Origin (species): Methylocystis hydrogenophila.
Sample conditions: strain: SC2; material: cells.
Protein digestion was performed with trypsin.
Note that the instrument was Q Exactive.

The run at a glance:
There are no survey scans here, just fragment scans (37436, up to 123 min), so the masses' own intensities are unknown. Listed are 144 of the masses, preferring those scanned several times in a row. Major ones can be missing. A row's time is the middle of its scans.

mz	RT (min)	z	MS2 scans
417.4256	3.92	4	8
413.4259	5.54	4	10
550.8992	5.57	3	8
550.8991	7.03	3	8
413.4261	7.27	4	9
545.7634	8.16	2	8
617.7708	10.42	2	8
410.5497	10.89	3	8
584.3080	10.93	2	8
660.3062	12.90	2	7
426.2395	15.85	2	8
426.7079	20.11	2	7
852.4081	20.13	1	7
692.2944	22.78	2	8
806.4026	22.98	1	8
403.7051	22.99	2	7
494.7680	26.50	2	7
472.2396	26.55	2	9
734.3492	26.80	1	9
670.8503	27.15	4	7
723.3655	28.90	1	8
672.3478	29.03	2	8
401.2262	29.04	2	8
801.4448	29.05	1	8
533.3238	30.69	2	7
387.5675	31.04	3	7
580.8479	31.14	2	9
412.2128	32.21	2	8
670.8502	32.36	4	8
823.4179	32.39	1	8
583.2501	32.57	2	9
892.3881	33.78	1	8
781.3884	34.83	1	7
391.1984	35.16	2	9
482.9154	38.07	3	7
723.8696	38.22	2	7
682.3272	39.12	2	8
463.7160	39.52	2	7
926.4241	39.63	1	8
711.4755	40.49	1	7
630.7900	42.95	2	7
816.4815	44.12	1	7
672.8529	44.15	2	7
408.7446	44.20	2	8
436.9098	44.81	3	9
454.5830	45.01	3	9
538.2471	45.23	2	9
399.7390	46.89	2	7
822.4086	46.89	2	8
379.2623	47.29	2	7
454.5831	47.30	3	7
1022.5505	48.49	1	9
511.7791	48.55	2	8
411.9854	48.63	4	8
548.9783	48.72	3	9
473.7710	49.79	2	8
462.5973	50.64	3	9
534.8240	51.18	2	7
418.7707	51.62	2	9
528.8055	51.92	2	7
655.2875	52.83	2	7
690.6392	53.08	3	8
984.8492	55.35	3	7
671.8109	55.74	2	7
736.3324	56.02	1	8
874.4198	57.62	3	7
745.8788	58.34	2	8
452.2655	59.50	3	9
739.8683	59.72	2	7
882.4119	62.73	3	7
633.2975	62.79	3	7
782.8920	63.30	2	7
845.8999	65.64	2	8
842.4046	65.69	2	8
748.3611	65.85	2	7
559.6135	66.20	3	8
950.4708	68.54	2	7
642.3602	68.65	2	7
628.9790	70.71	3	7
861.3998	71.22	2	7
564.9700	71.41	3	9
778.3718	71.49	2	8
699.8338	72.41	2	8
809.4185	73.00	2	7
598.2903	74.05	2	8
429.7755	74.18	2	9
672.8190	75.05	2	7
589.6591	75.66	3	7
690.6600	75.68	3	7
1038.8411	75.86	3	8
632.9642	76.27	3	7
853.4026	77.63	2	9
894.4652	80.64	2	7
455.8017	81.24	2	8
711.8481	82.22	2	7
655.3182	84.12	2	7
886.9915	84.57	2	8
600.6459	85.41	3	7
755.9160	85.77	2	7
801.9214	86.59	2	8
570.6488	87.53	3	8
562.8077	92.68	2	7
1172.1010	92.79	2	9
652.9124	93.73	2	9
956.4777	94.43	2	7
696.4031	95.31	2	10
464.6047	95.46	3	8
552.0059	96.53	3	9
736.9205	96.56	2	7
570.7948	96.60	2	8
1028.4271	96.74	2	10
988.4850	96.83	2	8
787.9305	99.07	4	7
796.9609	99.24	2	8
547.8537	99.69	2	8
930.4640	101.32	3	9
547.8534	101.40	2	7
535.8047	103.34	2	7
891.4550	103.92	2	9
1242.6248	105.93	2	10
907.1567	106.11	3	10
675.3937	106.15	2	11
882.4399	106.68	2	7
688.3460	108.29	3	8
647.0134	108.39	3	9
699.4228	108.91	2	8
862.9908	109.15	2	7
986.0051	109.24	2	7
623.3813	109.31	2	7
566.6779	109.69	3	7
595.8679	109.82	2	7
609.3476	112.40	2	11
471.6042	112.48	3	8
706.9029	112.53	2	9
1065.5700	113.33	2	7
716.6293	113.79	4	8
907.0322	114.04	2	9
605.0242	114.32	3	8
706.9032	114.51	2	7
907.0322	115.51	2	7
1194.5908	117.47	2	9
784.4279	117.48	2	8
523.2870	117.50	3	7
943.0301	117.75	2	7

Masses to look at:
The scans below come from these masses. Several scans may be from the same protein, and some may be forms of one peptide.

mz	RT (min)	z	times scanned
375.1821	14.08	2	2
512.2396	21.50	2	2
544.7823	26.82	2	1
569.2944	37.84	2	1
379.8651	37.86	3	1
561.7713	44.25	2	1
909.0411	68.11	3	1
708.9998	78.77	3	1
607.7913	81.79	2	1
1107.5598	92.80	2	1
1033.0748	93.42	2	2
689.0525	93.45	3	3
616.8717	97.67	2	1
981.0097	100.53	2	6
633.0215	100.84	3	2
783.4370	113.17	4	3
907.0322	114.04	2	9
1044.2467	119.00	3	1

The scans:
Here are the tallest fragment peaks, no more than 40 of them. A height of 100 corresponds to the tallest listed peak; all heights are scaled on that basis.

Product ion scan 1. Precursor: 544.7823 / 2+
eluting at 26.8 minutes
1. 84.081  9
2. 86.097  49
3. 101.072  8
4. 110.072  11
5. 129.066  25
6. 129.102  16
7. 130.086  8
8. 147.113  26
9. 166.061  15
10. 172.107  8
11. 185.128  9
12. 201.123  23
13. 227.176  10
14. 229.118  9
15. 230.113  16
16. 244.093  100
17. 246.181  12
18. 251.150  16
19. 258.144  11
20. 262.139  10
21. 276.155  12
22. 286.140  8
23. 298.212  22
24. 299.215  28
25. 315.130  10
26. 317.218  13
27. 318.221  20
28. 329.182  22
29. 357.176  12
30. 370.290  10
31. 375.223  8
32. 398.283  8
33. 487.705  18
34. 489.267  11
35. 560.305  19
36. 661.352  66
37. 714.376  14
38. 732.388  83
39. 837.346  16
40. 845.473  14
Best candidate: AGDLATANVEK
Match confidence: 0.99
From: Uptake hydrogenase large subunit (EHO51_17480, A0A3G8MAN2, Methylocystis rosea)
Matched peaks: y1 +K (147.11), y2 +E (276.16), y3 +V (375.22), y4 +N (489.27), y5 +A (560.31), y6 +T (661.35), y7 +A (732.39), y8 +L (845.47), b2 +AG (129.07), b3 +D (244.09), b4 +L (357.18), y1-H2O (129.10), y1-NH3 (130.09), y2-H2O (258.14), y7-H2O (714.38), a2 (101.07), a4 (329.18), int LA (185.13), int DL-CO (201.12), int DL (229.12), int GDL (286.14), imm K-NH3 (84.08), imm L/I (86.10)

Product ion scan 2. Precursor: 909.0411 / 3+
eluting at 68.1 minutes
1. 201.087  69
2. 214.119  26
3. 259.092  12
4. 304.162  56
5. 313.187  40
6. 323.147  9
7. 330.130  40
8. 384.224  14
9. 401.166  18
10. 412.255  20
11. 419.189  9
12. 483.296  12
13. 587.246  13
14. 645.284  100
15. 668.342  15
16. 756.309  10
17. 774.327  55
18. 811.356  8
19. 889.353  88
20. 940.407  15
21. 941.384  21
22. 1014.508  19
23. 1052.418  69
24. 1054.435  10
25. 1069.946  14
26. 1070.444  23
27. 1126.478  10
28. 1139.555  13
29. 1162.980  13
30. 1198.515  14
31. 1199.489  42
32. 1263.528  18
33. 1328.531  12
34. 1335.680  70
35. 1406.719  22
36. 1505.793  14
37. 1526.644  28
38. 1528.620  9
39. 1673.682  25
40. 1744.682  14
Best candidate: AEEAWSAVHATDEEFYDEPEDER
Match confidence: 0.99
From: Uncharacterized protein (F7D13_10630, A0ABX6ELJ1, Methylocystis rosea)
Matched peaks: y2 +ER (304.16), y3 +D (419.19), y5 +PE (645.28), y5(2+) (323.15), y6 +E (774.33), y7 +D (889.35), y8 +Y (1052.42), y9 +F (1199.49), y10 +E (1328.53), y14 (1744.68), y18(2+) (1069.95), y19(2+) +W (1162.98), b2 +AE (201.09), b3 +E (330.13), b4 +A (401.17), b5 +W (587.25), b14 (1526.64), y6-H2O (756.31), int EE (259.09), y18(2+)+i (1070.44)

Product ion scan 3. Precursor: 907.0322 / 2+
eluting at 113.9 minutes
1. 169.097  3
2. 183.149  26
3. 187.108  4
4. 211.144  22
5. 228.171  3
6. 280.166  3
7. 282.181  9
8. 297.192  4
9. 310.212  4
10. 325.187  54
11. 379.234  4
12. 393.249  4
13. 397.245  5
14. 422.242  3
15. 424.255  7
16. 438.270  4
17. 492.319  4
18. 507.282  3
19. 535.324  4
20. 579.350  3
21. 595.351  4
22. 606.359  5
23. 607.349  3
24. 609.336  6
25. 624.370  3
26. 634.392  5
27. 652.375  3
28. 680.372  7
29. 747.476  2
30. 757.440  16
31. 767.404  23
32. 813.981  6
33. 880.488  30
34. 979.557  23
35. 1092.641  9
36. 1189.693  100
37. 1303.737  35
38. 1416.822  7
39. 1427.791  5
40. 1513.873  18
Best candidate: not identified

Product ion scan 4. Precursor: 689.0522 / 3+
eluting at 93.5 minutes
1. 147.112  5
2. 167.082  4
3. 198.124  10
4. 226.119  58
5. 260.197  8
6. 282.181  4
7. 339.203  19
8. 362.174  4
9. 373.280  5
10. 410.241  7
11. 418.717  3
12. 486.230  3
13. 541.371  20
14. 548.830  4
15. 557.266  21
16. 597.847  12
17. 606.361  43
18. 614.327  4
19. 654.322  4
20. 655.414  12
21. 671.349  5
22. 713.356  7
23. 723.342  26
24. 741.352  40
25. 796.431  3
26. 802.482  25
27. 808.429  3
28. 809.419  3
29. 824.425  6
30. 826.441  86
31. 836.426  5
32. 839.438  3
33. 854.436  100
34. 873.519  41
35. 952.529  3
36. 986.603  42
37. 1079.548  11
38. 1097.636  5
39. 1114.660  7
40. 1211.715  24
Best candidate: REEAAPSIPQLAFNPALLK
Match confidence: 0.99
From: DNA-directed RNA polymerase subunit alpha (rpoA, A0ABX6EL25, Methylocystis rosea)
Matched peaks: y1 +K (147.11), y2 +L (260.20), y3 +L (373.28), y5 +PA (541.37), y6 +N (655.41), y7 +F (802.48), y8 +A (873.52), y9 +L (986.60), y10 +Q (1114.66), y11 +P (1211.72), y11(2+) (606.36), b4 (486.23), b5 +A (557.27), b6 +P (654.32), b7 +S (741.35), b8 +I (854.44), b10 +PQ (1079.55), y10-NH3 (1097.64), y11-NH3(2+) (597.85), b7-H2O (723.34), b7-H2O(2+) (362.17), b8-H2O (836.43), b8-H2O(2+) (418.72), a7 (713.36), a8 (826.44), int PQ-CO (198.12), int PQ (226.12), int PAL (282.18), int IPQ (339.20), int PQLA (410.24), int PQLAFN (671.35)

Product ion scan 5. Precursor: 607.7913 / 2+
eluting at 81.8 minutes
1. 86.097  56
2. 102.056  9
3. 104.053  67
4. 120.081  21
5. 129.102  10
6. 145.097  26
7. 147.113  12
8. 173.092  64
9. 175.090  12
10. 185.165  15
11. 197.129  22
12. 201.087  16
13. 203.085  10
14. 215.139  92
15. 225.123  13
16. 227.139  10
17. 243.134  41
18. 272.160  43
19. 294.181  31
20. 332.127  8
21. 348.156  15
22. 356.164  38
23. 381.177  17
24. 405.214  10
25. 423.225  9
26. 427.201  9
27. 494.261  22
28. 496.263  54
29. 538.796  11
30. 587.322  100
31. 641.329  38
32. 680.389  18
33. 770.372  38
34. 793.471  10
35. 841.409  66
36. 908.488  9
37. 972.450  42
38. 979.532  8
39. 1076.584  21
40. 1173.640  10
Best candidate: ELMAEFAEFK
Match confidence: 0.99
From: Uncharacterized protein (F7D13_10630, A0ABX6ELJ1, Methylocystis rosea)
Matched peaks: y1 +K (147.11), y2 +F (294.18), y3 +E (423.23), y4 +A (494.26), y5 +F (641.33), y6 +E (770.37), y7 +A (841.41), y8 +M (972.45), b2 +EL (243.13), y1-H2O (129.10), y3-H2O (405.21), b2-H2O (225.12), b3-H2O (356.16), b4-H2O (427.20), a1 (102.06), a2 (215.14), int AE-CO (173.09), int MA-CO (175.09), int AE (201.09), int MA (203.09), int MAE (332.13), int AEF (348.16), imm L/I (86.10), imm M (104.05), imm F (120.08)

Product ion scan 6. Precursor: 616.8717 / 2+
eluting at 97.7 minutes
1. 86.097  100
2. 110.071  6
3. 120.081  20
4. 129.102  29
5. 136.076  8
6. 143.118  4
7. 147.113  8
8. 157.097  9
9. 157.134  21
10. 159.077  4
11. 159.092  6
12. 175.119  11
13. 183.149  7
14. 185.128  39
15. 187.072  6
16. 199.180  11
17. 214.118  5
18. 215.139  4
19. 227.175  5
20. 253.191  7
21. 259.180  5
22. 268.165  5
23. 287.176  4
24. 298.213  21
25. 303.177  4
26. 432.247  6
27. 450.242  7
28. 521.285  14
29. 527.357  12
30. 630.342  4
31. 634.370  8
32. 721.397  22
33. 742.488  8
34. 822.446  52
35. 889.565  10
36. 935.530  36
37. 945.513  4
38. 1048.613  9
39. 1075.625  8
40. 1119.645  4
Best candidate: LAILTSLAFGAR
Match confidence: 0.99
From: Homoserine dehydrogenase (EHO51_07235, A0A3G8M6V5, Methylocystis rosea)
Matched peaks: y1 +R (175.12), y3 +GA (303.18), y4 +F (450.24), y5 +A (521.29), y6 +L (634.37), y7 +S (721.40), y8 +T (822.45), y9 +L (935.53), y10 +I (1048.61), y11 +A (1119.65), b2 +LA (185.13), b3 +I (298.21), a2 (157.13), int IL-CO (199.18), int LT (215.14), int IL (227.18), imm L/I (86.10), imm F (120.08)

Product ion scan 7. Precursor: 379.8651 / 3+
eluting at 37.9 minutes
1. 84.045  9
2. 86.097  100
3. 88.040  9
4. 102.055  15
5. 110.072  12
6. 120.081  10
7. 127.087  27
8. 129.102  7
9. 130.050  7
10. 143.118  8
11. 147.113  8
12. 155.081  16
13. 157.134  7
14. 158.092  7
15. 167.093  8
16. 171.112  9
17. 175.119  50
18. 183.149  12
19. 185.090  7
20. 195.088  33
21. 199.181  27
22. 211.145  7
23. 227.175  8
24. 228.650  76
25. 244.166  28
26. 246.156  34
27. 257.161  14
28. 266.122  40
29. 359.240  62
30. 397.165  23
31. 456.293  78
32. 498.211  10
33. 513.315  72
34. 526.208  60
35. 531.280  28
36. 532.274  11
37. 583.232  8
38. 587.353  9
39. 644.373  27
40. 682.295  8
Best candidate: GHAMEVGPLAR
Match confidence: 0.99
From: Uptake hydrogenase large subunit (EHO51_17480, A0A3G8MAN2, Methylocystis rosea)
Matched peaks: y1 +R (175.12), y2 +A (246.16), y3 +L (359.24), y4 +P (456.29), y4(2+) (228.65), y5 +G (513.32), y5(2+) (257.16), b2 +GH (195.09), b3 +A (266.12), b4 +M (397.17), b5 +E (526.21), b7 +VG (682.30), y1-NH3 (158.09), y10-NH3(2+) (532.27), a2 (167.09), a5 (498.21), int GP-CO (127.09), int GP (155.08), int PL-CO (183.15), int PL (211.15), imm E-H2O (84.05), imm L/I (86.10), imm E (102.06), imm H (110.07)

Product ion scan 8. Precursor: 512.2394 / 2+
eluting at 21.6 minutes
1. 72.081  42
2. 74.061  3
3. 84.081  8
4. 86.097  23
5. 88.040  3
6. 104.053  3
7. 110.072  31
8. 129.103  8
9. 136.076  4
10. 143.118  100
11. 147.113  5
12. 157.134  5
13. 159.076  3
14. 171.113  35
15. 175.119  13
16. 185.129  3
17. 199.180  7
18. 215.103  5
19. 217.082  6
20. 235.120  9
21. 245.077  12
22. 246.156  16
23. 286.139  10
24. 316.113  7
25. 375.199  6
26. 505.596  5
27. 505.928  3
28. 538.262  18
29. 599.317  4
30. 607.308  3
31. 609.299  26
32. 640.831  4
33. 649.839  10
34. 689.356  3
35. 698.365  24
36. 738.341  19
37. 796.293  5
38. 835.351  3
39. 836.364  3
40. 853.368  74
Best candidate: AVSEDFEAR
Match confidence: 0.50
From: tRNA pseudouridine synthase A (truA, A0ABX6EHW6, Methylocystis rosea), if the peptide is right
Matched peaks: y1 +R (175.12), y2 +A (246.16), y3 +E (375.20), y7 (853.37), b2 +AV (171.11), y7-H2O (835.35), a2 (143.12), int SE (217.08), int ED (245.08), imm V (72.08), imm D (88.04)

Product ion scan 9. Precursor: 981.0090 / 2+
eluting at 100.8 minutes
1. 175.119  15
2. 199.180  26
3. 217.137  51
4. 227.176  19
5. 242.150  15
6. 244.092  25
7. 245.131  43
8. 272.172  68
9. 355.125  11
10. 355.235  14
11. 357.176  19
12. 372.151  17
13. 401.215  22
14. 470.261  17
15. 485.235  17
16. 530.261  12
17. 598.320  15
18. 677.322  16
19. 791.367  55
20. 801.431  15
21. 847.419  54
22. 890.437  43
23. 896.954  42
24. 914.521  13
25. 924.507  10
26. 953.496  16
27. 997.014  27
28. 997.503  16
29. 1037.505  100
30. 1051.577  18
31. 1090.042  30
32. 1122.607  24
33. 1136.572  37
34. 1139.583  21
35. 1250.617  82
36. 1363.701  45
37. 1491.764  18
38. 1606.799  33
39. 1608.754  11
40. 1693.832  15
Best candidate: ILQDQLNVFVNFEEPR
Match confidence: 0.99
From: DNA-directed RNA polymerase subunit alpha (rpoA, A0ABX6EL25, Methylocystis rosea)
Matched peaks: y1 +R (175.12), y2 +P (272.17), y3 +E (401.22), y4 +E (530.26), y5 +F (677.32), y6 +N (791.37), y7 +V (890.44), y8 +F (1037.51), y9 +V (1136.57), y10 +N (1250.62), y11 +L (1363.70), y12 +Q (1491.76), y13 +D (1606.80), b2 +IL (227.18), b3 +Q (355.24), b4 +D (470.26), b5 +Q (598.32), b8 +LNV (924.51), a2 (199.18), int LQ (242.15), int QD (244.09), int LQD (357.18), int QDQ (372.15), int LQDQ (485.24)

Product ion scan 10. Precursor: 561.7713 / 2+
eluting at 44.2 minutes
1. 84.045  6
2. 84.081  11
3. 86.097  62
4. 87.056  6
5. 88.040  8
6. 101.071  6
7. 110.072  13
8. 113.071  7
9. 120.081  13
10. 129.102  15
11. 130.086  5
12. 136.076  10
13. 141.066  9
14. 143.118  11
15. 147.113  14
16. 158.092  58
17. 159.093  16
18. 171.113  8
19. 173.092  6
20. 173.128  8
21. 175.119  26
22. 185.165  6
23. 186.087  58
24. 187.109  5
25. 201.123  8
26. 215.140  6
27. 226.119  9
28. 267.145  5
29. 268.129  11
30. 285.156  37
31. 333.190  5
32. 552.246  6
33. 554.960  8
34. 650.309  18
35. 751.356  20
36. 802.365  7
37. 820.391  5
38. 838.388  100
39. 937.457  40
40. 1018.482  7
Best candidate: NAVSTGTMWR
Match confidence: 0.99
From: Uptake hydrogenase large subunit (EHO51_17480, A0A3G8MAN2, Methylocystis rosea)
Matched peaks: y1 +R (175.12), y5 (650.31), y6 +T (751.36), y7 +S (838.39), y8 +V (937.46), b2 +NA (186.09), b3 +V (285.16), b3-H2O (267.15), b3-NH3 (268.13), a1 (87.06), a2 (158.09), int AV-CO (143.12), int AV (171.11), int VS (187.11), imm W (159.09)

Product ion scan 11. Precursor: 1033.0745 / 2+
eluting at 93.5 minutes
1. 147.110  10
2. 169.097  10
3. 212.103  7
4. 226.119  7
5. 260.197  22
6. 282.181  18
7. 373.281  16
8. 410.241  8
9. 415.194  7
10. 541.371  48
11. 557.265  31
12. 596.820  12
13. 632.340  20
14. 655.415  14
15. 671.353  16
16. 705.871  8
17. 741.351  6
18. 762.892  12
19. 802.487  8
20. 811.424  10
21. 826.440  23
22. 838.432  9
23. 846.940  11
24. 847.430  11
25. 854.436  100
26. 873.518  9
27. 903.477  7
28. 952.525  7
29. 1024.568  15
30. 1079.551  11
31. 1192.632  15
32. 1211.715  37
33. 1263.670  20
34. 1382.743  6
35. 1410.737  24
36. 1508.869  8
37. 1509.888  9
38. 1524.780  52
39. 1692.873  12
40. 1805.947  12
The same neutral mass as scan 4, in a different charge state and at about the same time. Shared peaks include scan 4's y1, y2, y3, y5, y6, y7, y8 and y11.
Best candidate: REEAAPSIPQLAFNPALLK
Match confidence: 0.99
From: DNA-directed RNA polymerase subunit alpha (rpoA, A0ABX6EL25, Methylocystis rosea)
Matched peaks: y1 +K (147.11), y2 +L (260.20), y3 +L (373.28), y5 +PA (541.37), y6 +N (655.42), y7 +F (802.49), y8 +A (873.52), y11 +PQL (1211.72), y14 +PSI (1508.87), b3 +REE (415.19), b5 +AA (557.27), b7 +PS (741.35), b8 +I (854.44), b10 +PQ (1079.55), b11 +L (1192.63), b11(2+) (596.82), b12 +A (1263.67), b12(2+) (632.34), b13 +F (1410.74), b13(2+) (705.87), b14 +N (1524.78), b14(2+) (762.89), b15(2+) +P (811.42), b16 +A (1692.87), b16(2+) (846.94), b17 +L (1805.95), b17(2+) (903.48), b16-NH3(2+) (838.43), a8 (826.44), a13 (1382.74), prec-NH3(2+) (1024.57), int AP (169.10), int NP (212.10), int PQ (226.12), int PAL (282.18), int PQLA (410.24), int PQLAFN (671.35)

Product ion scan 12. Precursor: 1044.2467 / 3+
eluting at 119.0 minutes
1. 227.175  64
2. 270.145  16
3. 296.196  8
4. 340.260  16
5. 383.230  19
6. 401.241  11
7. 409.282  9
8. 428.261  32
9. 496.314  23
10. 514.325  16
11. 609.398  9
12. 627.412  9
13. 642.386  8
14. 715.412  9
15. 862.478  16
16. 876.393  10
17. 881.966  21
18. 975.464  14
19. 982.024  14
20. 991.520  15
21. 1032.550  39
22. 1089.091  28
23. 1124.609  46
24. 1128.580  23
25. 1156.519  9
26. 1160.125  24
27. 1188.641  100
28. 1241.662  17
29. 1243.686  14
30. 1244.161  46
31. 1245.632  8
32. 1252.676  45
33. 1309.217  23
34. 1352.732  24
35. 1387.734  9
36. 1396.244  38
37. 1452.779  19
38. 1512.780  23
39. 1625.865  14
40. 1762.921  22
Best candidate: ILLSSLQGAAITSIHIDGVLHEFSSIPGVR
Match confidence: 0.99
From: DNA-directed RNA polymerase subunit alpha (rpoA, A0ABX6EL25, Methylocystis rosea)
Matched peaks: y4 (428.26), y7 +SSI (715.41), y8 +F (862.48), y9 +E (991.52), y10 +H (1128.58), y11 +L (1241.66), y14 +DGV (1512.78), y15 +I (1625.87), y16 +H (1762.92), y16(2+) (881.97), y18(2+) +SI (982.02), y19(2+) +T (1032.55), y20(2+) +I (1089.09), y21(2+) +A (1124.61), y22(2+) +A (1160.13), y23(2+) +G (1188.64), y24(2+) +Q (1252.68), y25(2+) +L (1309.22), y26(2+) +S (1352.73), y27(2+) +S (1396.24), y28(2+) +L (1452.78), b2 +IL (227.18), b3 +L (340.26), b5 +SS (514.33), b6 +L (627.41), y24-NH3(2+) (1244.16), y27-NH3(2+) (1387.73), b4-H2O (409.28), b5-H2O (496.31), b6-H2O (609.40), int LLSS (401.24)

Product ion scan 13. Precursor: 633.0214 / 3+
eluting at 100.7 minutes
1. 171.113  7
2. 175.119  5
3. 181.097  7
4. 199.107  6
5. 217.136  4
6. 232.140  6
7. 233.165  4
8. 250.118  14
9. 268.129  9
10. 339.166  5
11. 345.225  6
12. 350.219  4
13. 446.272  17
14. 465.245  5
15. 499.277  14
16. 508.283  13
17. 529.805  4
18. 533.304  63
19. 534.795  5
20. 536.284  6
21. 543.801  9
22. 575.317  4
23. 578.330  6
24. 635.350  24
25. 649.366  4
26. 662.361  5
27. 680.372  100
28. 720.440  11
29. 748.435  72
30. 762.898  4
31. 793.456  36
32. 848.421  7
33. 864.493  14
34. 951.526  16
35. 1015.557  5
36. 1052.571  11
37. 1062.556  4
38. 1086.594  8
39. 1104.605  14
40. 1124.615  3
Best candidate: VLHDLGLPTSALFSTLGR
Match confidence: 0.99
From: Uptake hydrogenase large subunit (EHO51_17480, A0A3G8MAN2, Methylocystis rosea)
Matched peaks: y1 +R (175.12), y2 +G (232.14), y3 +L (345.23), y4 +T (446.27), y5 +S (533.30), y6 +F (680.37), y7 +L (793.46), y8 +A (864.49), y9 +S (951.53), y10 +T (1052.57), y11(2+) +P (575.32), b3 +VLH (350.22), b4 +D (465.25), b5 +L (578.33), b6 +G (635.35), b7 +L (748.44), b11 (1104.61), y6-H2O (662.36), b10-H2O (1015.56), b10-H2O(2+) (508.28), b11-H2O (1086.59), b11-H2O(2+) (543.80), a7 (720.44), int LG (171.11), int PT-H2O (181.10), int PT (199.11)

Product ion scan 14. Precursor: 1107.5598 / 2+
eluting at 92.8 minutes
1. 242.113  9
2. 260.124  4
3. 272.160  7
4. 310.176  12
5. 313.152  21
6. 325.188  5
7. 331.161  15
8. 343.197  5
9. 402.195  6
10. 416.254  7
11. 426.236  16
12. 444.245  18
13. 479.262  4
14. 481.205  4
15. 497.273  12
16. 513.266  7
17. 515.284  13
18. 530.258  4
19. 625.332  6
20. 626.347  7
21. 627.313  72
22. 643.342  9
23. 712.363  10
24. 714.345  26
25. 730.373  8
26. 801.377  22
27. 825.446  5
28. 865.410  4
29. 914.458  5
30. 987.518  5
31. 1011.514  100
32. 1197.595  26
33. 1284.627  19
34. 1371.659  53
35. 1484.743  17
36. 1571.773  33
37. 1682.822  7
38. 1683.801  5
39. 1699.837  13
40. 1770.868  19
Best candidate: ATSALAQSISSWPLSSPGYYK
Match confidence: 0.99
From: Uptake hydrogenase large subunit (EHO51_17480, A0A3G8MAN2, Methylocystis rosea)
Matched peaks: y2 +YK (310.18), y4 +GY (530.26), y5 +P (627.31), y6 +S (714.35), y7 +S (801.38), y8 +L (914.46), y9 +P (1011.51), y10 +W (1197.60), y11 +S (1284.63), y12 +S (1371.66), y13 +I (1484.74), y14 +S (1571.77), y15 +Q (1699.84), y16 +A (1770.87), b3 +ATS (260.12), b4 +A (331.16), b5 +L (444.25), b6 +A (515.28), b7 +Q (643.34), b8 +S (730.37), b3-H2O (242.11), b4-H2O (313.15), b5-H2O (426.24), b6-H2O (497.27), b7-H2O (625.33), b8-H2O (712.36), b9-H2O (825.45), int SAL (272.16), int SALA (343.20), int PGYY (481.21)

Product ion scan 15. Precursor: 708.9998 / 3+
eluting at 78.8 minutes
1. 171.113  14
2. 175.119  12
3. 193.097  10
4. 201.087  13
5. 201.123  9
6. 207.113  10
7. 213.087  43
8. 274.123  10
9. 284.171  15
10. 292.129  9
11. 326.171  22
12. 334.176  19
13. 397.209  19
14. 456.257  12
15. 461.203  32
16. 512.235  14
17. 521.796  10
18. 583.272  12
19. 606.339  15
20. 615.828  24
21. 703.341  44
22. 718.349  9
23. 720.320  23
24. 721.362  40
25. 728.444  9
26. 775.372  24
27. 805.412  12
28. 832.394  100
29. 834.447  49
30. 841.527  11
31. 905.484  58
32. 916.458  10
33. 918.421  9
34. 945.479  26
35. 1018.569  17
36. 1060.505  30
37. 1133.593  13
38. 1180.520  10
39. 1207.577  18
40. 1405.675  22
Best candidate: LGYAEADPTFDIGGFDTAHK
Match confidence: 0.99
From: Homoserine dehydrogenase (EHO51_07235, A0A3G8M6V5, Methylocystis rosea)
Matched peaks: y2 +HK (284.17), y4 +TA (456.26), y6 +FD (718.35), y7 +G (775.37), y8 +G (832.39), y9 +I (945.48), y10 +D (1060.51), y11 +F (1207.58), y13 +PT (1405.68), y13(2+) (703.34), b2 +LG (171.11), b3 +Y (334.18), b7 (720.32), b9 +PT (918.42), b11 +FD (1180.52), int AE (201.09), int DP (213.09), int GYA (292.13), int DPTF (461.20)

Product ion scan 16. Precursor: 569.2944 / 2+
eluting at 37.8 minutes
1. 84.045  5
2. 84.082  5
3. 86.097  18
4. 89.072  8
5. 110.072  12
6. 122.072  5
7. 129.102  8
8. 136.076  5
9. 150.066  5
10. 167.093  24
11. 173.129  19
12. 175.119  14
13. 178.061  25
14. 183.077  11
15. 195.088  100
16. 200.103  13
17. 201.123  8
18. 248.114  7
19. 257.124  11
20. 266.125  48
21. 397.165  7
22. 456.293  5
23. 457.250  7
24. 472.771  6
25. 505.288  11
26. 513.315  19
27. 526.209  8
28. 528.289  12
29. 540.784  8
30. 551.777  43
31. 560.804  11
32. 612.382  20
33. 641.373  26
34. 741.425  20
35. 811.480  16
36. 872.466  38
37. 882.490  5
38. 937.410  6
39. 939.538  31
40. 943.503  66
Same neutral mass as scan 7, in a different charge state and at about the same time. Shared peaks include scan 7's b2, b3, b4, b5, y1, y4 and y5.
Best candidate: GHAMEVGPLAR
Match confidence: 0.99
From: Uptake hydrogenase large subunit (EHO51_17480, A0A3G8MAN2, Methylocystis rosea)
Matched peaks: y1 +R (175.12), y4 +PLA (456.29), y5 +G (513.32), y6 +V (612.38), y7 +E (741.43), y8 +M (872.47), y9 +A (943.50), y10(2+) +H (540.78), b2 +GH (195.09), b3 +A (266.13), b4 +M (397.17), b5 +E (526.21), b3-H2O (248.11), a2 (167.09), imm E-H2O (84.05), imm L/I (86.10), imm H (110.07)

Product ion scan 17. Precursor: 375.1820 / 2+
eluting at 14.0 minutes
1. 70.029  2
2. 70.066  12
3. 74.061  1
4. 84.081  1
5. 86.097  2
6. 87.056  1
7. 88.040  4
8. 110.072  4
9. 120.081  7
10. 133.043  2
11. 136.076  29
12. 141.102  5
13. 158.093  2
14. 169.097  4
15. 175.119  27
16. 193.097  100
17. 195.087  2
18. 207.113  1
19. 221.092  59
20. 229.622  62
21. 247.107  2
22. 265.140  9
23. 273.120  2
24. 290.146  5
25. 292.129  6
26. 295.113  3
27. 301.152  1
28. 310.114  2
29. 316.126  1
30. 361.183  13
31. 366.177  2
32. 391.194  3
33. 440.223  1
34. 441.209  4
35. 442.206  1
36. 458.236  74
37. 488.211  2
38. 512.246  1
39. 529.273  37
Best candidate: GYAPADR
Match confidence: 0.99
From: DNA-directed RNA polymerase subunit alpha (rpoA, A0ABX6EL25, Methylocystis rosea)
Matched peaks: y1 +R (175.12), y2 +D (290.15), y3 +A (361.18), y4 +P (458.24), y4(2+) (229.62), y5 +A (529.27), y5(2+) (265.14), b2 +GY (221.09), b3 +A (292.13), y1-NH3 (158.09), y2-NH3 (273.12), y4-H2O (440.22), y4-NH3 (441.21), y5-NH3 (512.25), b5-H2O (442.21), a2 (193.10), prec-H2O(2+) (366.18), int AP-CO (141.10), int AP (169.10), imm P (70.07), imm D (88.04), imm Y (136.08)

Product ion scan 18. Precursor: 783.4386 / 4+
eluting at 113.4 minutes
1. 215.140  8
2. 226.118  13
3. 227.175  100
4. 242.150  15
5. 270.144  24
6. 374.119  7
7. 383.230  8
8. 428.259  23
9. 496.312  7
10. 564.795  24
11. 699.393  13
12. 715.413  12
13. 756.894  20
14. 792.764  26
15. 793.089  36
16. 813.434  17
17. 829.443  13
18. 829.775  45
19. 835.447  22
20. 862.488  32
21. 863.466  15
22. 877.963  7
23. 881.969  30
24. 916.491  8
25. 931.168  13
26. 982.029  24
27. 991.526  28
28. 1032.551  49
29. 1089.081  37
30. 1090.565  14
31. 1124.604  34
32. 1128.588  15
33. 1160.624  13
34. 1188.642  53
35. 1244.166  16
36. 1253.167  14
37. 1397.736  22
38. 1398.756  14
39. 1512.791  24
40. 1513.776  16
The same neutral mass as scan 12, at another charge, but 6 min earlier. Recurring here: that scan's y10, y14, y16(2+), y18(2+), y19(2+), y20(2+), y21(2+) and y23(2+).
Best candidate: ILLSSLQGAAITSIHIDGVLHEFSSIPGVR
Match confidence: 0.99
From: DNA-directed RNA polymerase subunit alpha (rpoA, A0ABX6EL25, Methylocystis rosea)
Matched peaks: y4 (428.26), y7 +SSI (715.41), y8 +F (862.49), y9 +E (991.53), y10 +H (1128.59), y10(2+) (564.80), y13 +GVL (1397.74), y13(2+) (699.39), y14 +D (1512.79), y14(2+) (756.89), y15(2+) +I (813.43), y16(2+) +H (881.97), y18(2+) +SI (982.03), y19(2+) +T (1032.55), y20(2+) +I (1089.08), y21(2+) +A (1124.60), y23(2+) +GA (1188.64), y23(3+) (792.76), y24(3+) +Q (835.45), y27(3+) +SSL (931.17), b2 +IL (227.18), y24-NH3(2+) (1244.17), b5-H2O (496.31), int IT (215.14), int LQ (242.15)

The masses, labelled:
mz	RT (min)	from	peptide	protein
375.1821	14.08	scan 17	GYAPADR	rpoA
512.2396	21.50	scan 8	AVSEDFEAR (only a guess)	truA, if the peptide is right
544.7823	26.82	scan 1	AGDLATANVEK	Uptake hydrogenase large subunit (A0A3G8MAN2)
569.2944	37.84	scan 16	GHAMEVGPLAR	Uptake hydrogenase large subunit (A0A3G8MAN2)
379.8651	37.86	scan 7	GHAMEVGPLAR	Uptake hydrogenase large subunit (A0A3G8MAN2)
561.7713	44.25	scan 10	NAVSTGTMWR	Uptake hydrogenase large subunit (A0A3G8MAN2)
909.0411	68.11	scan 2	AEEAWSAVHATDEEFYDEPEDER	Uncharacterized protein (A0ABX6ELJ1)
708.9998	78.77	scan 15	LGYAEADPTFDIGGFDTAHK	Homoserine dehydrogenase (A0A3G8M6V5)
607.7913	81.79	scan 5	ELMAEFAEFK	Uncharacterized protein (A0ABX6ELJ1)
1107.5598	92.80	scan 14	ATSALAQSISSWPLSSPGYYK	Uptake hydrogenase large subunit (A0A3G8MAN2)
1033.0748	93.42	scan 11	REEAAPSIPQLAFNPALLK	rpoA
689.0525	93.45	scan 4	REEAAPSIPQLAFNPALLK	rpoA
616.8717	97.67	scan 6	LAILTSLAFGAR	Homoserine dehydrogenase (A0A3G8M6V5)
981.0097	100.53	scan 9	ILQDQLNVFVNFEEPR	rpoA
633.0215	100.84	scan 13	VLHDLGLPTSALFSTLGR	Uptake hydrogenase large subunit (A0A3G8MAN2)
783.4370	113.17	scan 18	ILLSSLQGAAITSIHIDGVLHEFSSIPGVR	rpoA
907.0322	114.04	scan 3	unknown	-
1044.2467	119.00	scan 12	ILLSSLQGAAITSIHIDGVLHEFSSIPGVR	rpoA

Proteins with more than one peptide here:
- Scans 1, 7, 10, 13, 14 and 16: 5 peptides of Uptake hydrogenase large subunit (EHO51_17480, A0A3G8MAN2, Methylocystis rosea). These scans cover residues 71-80, 170-190, 431-441, 460-477 and 505-515 of its 623 residues.
- Scans 2 and 5: 2 peptides of Uncharacterized protein (F7D13_10630, A0ABX6ELJ1, Methylocystis rosea). These scans cover residues 8-17 and 58-80 of its 368 residues.
- Scans 4, 9, 11, 12, 17 and 18: 4 peptides of DNA-directed RNA polymerase subunit alpha (rpoA, A0ABX6EL25, Methylocystis rosea). These scans cover residues 50-79, 154-160 and 223-257 of its 339 residues.
- Scans 6 and 15: 2 peptides of Homoserine dehydrogenase (EHO51_07235, A0A3G8M6V5, Methylocystis rosea). These scans cover residues 188-219 of its 432 residues.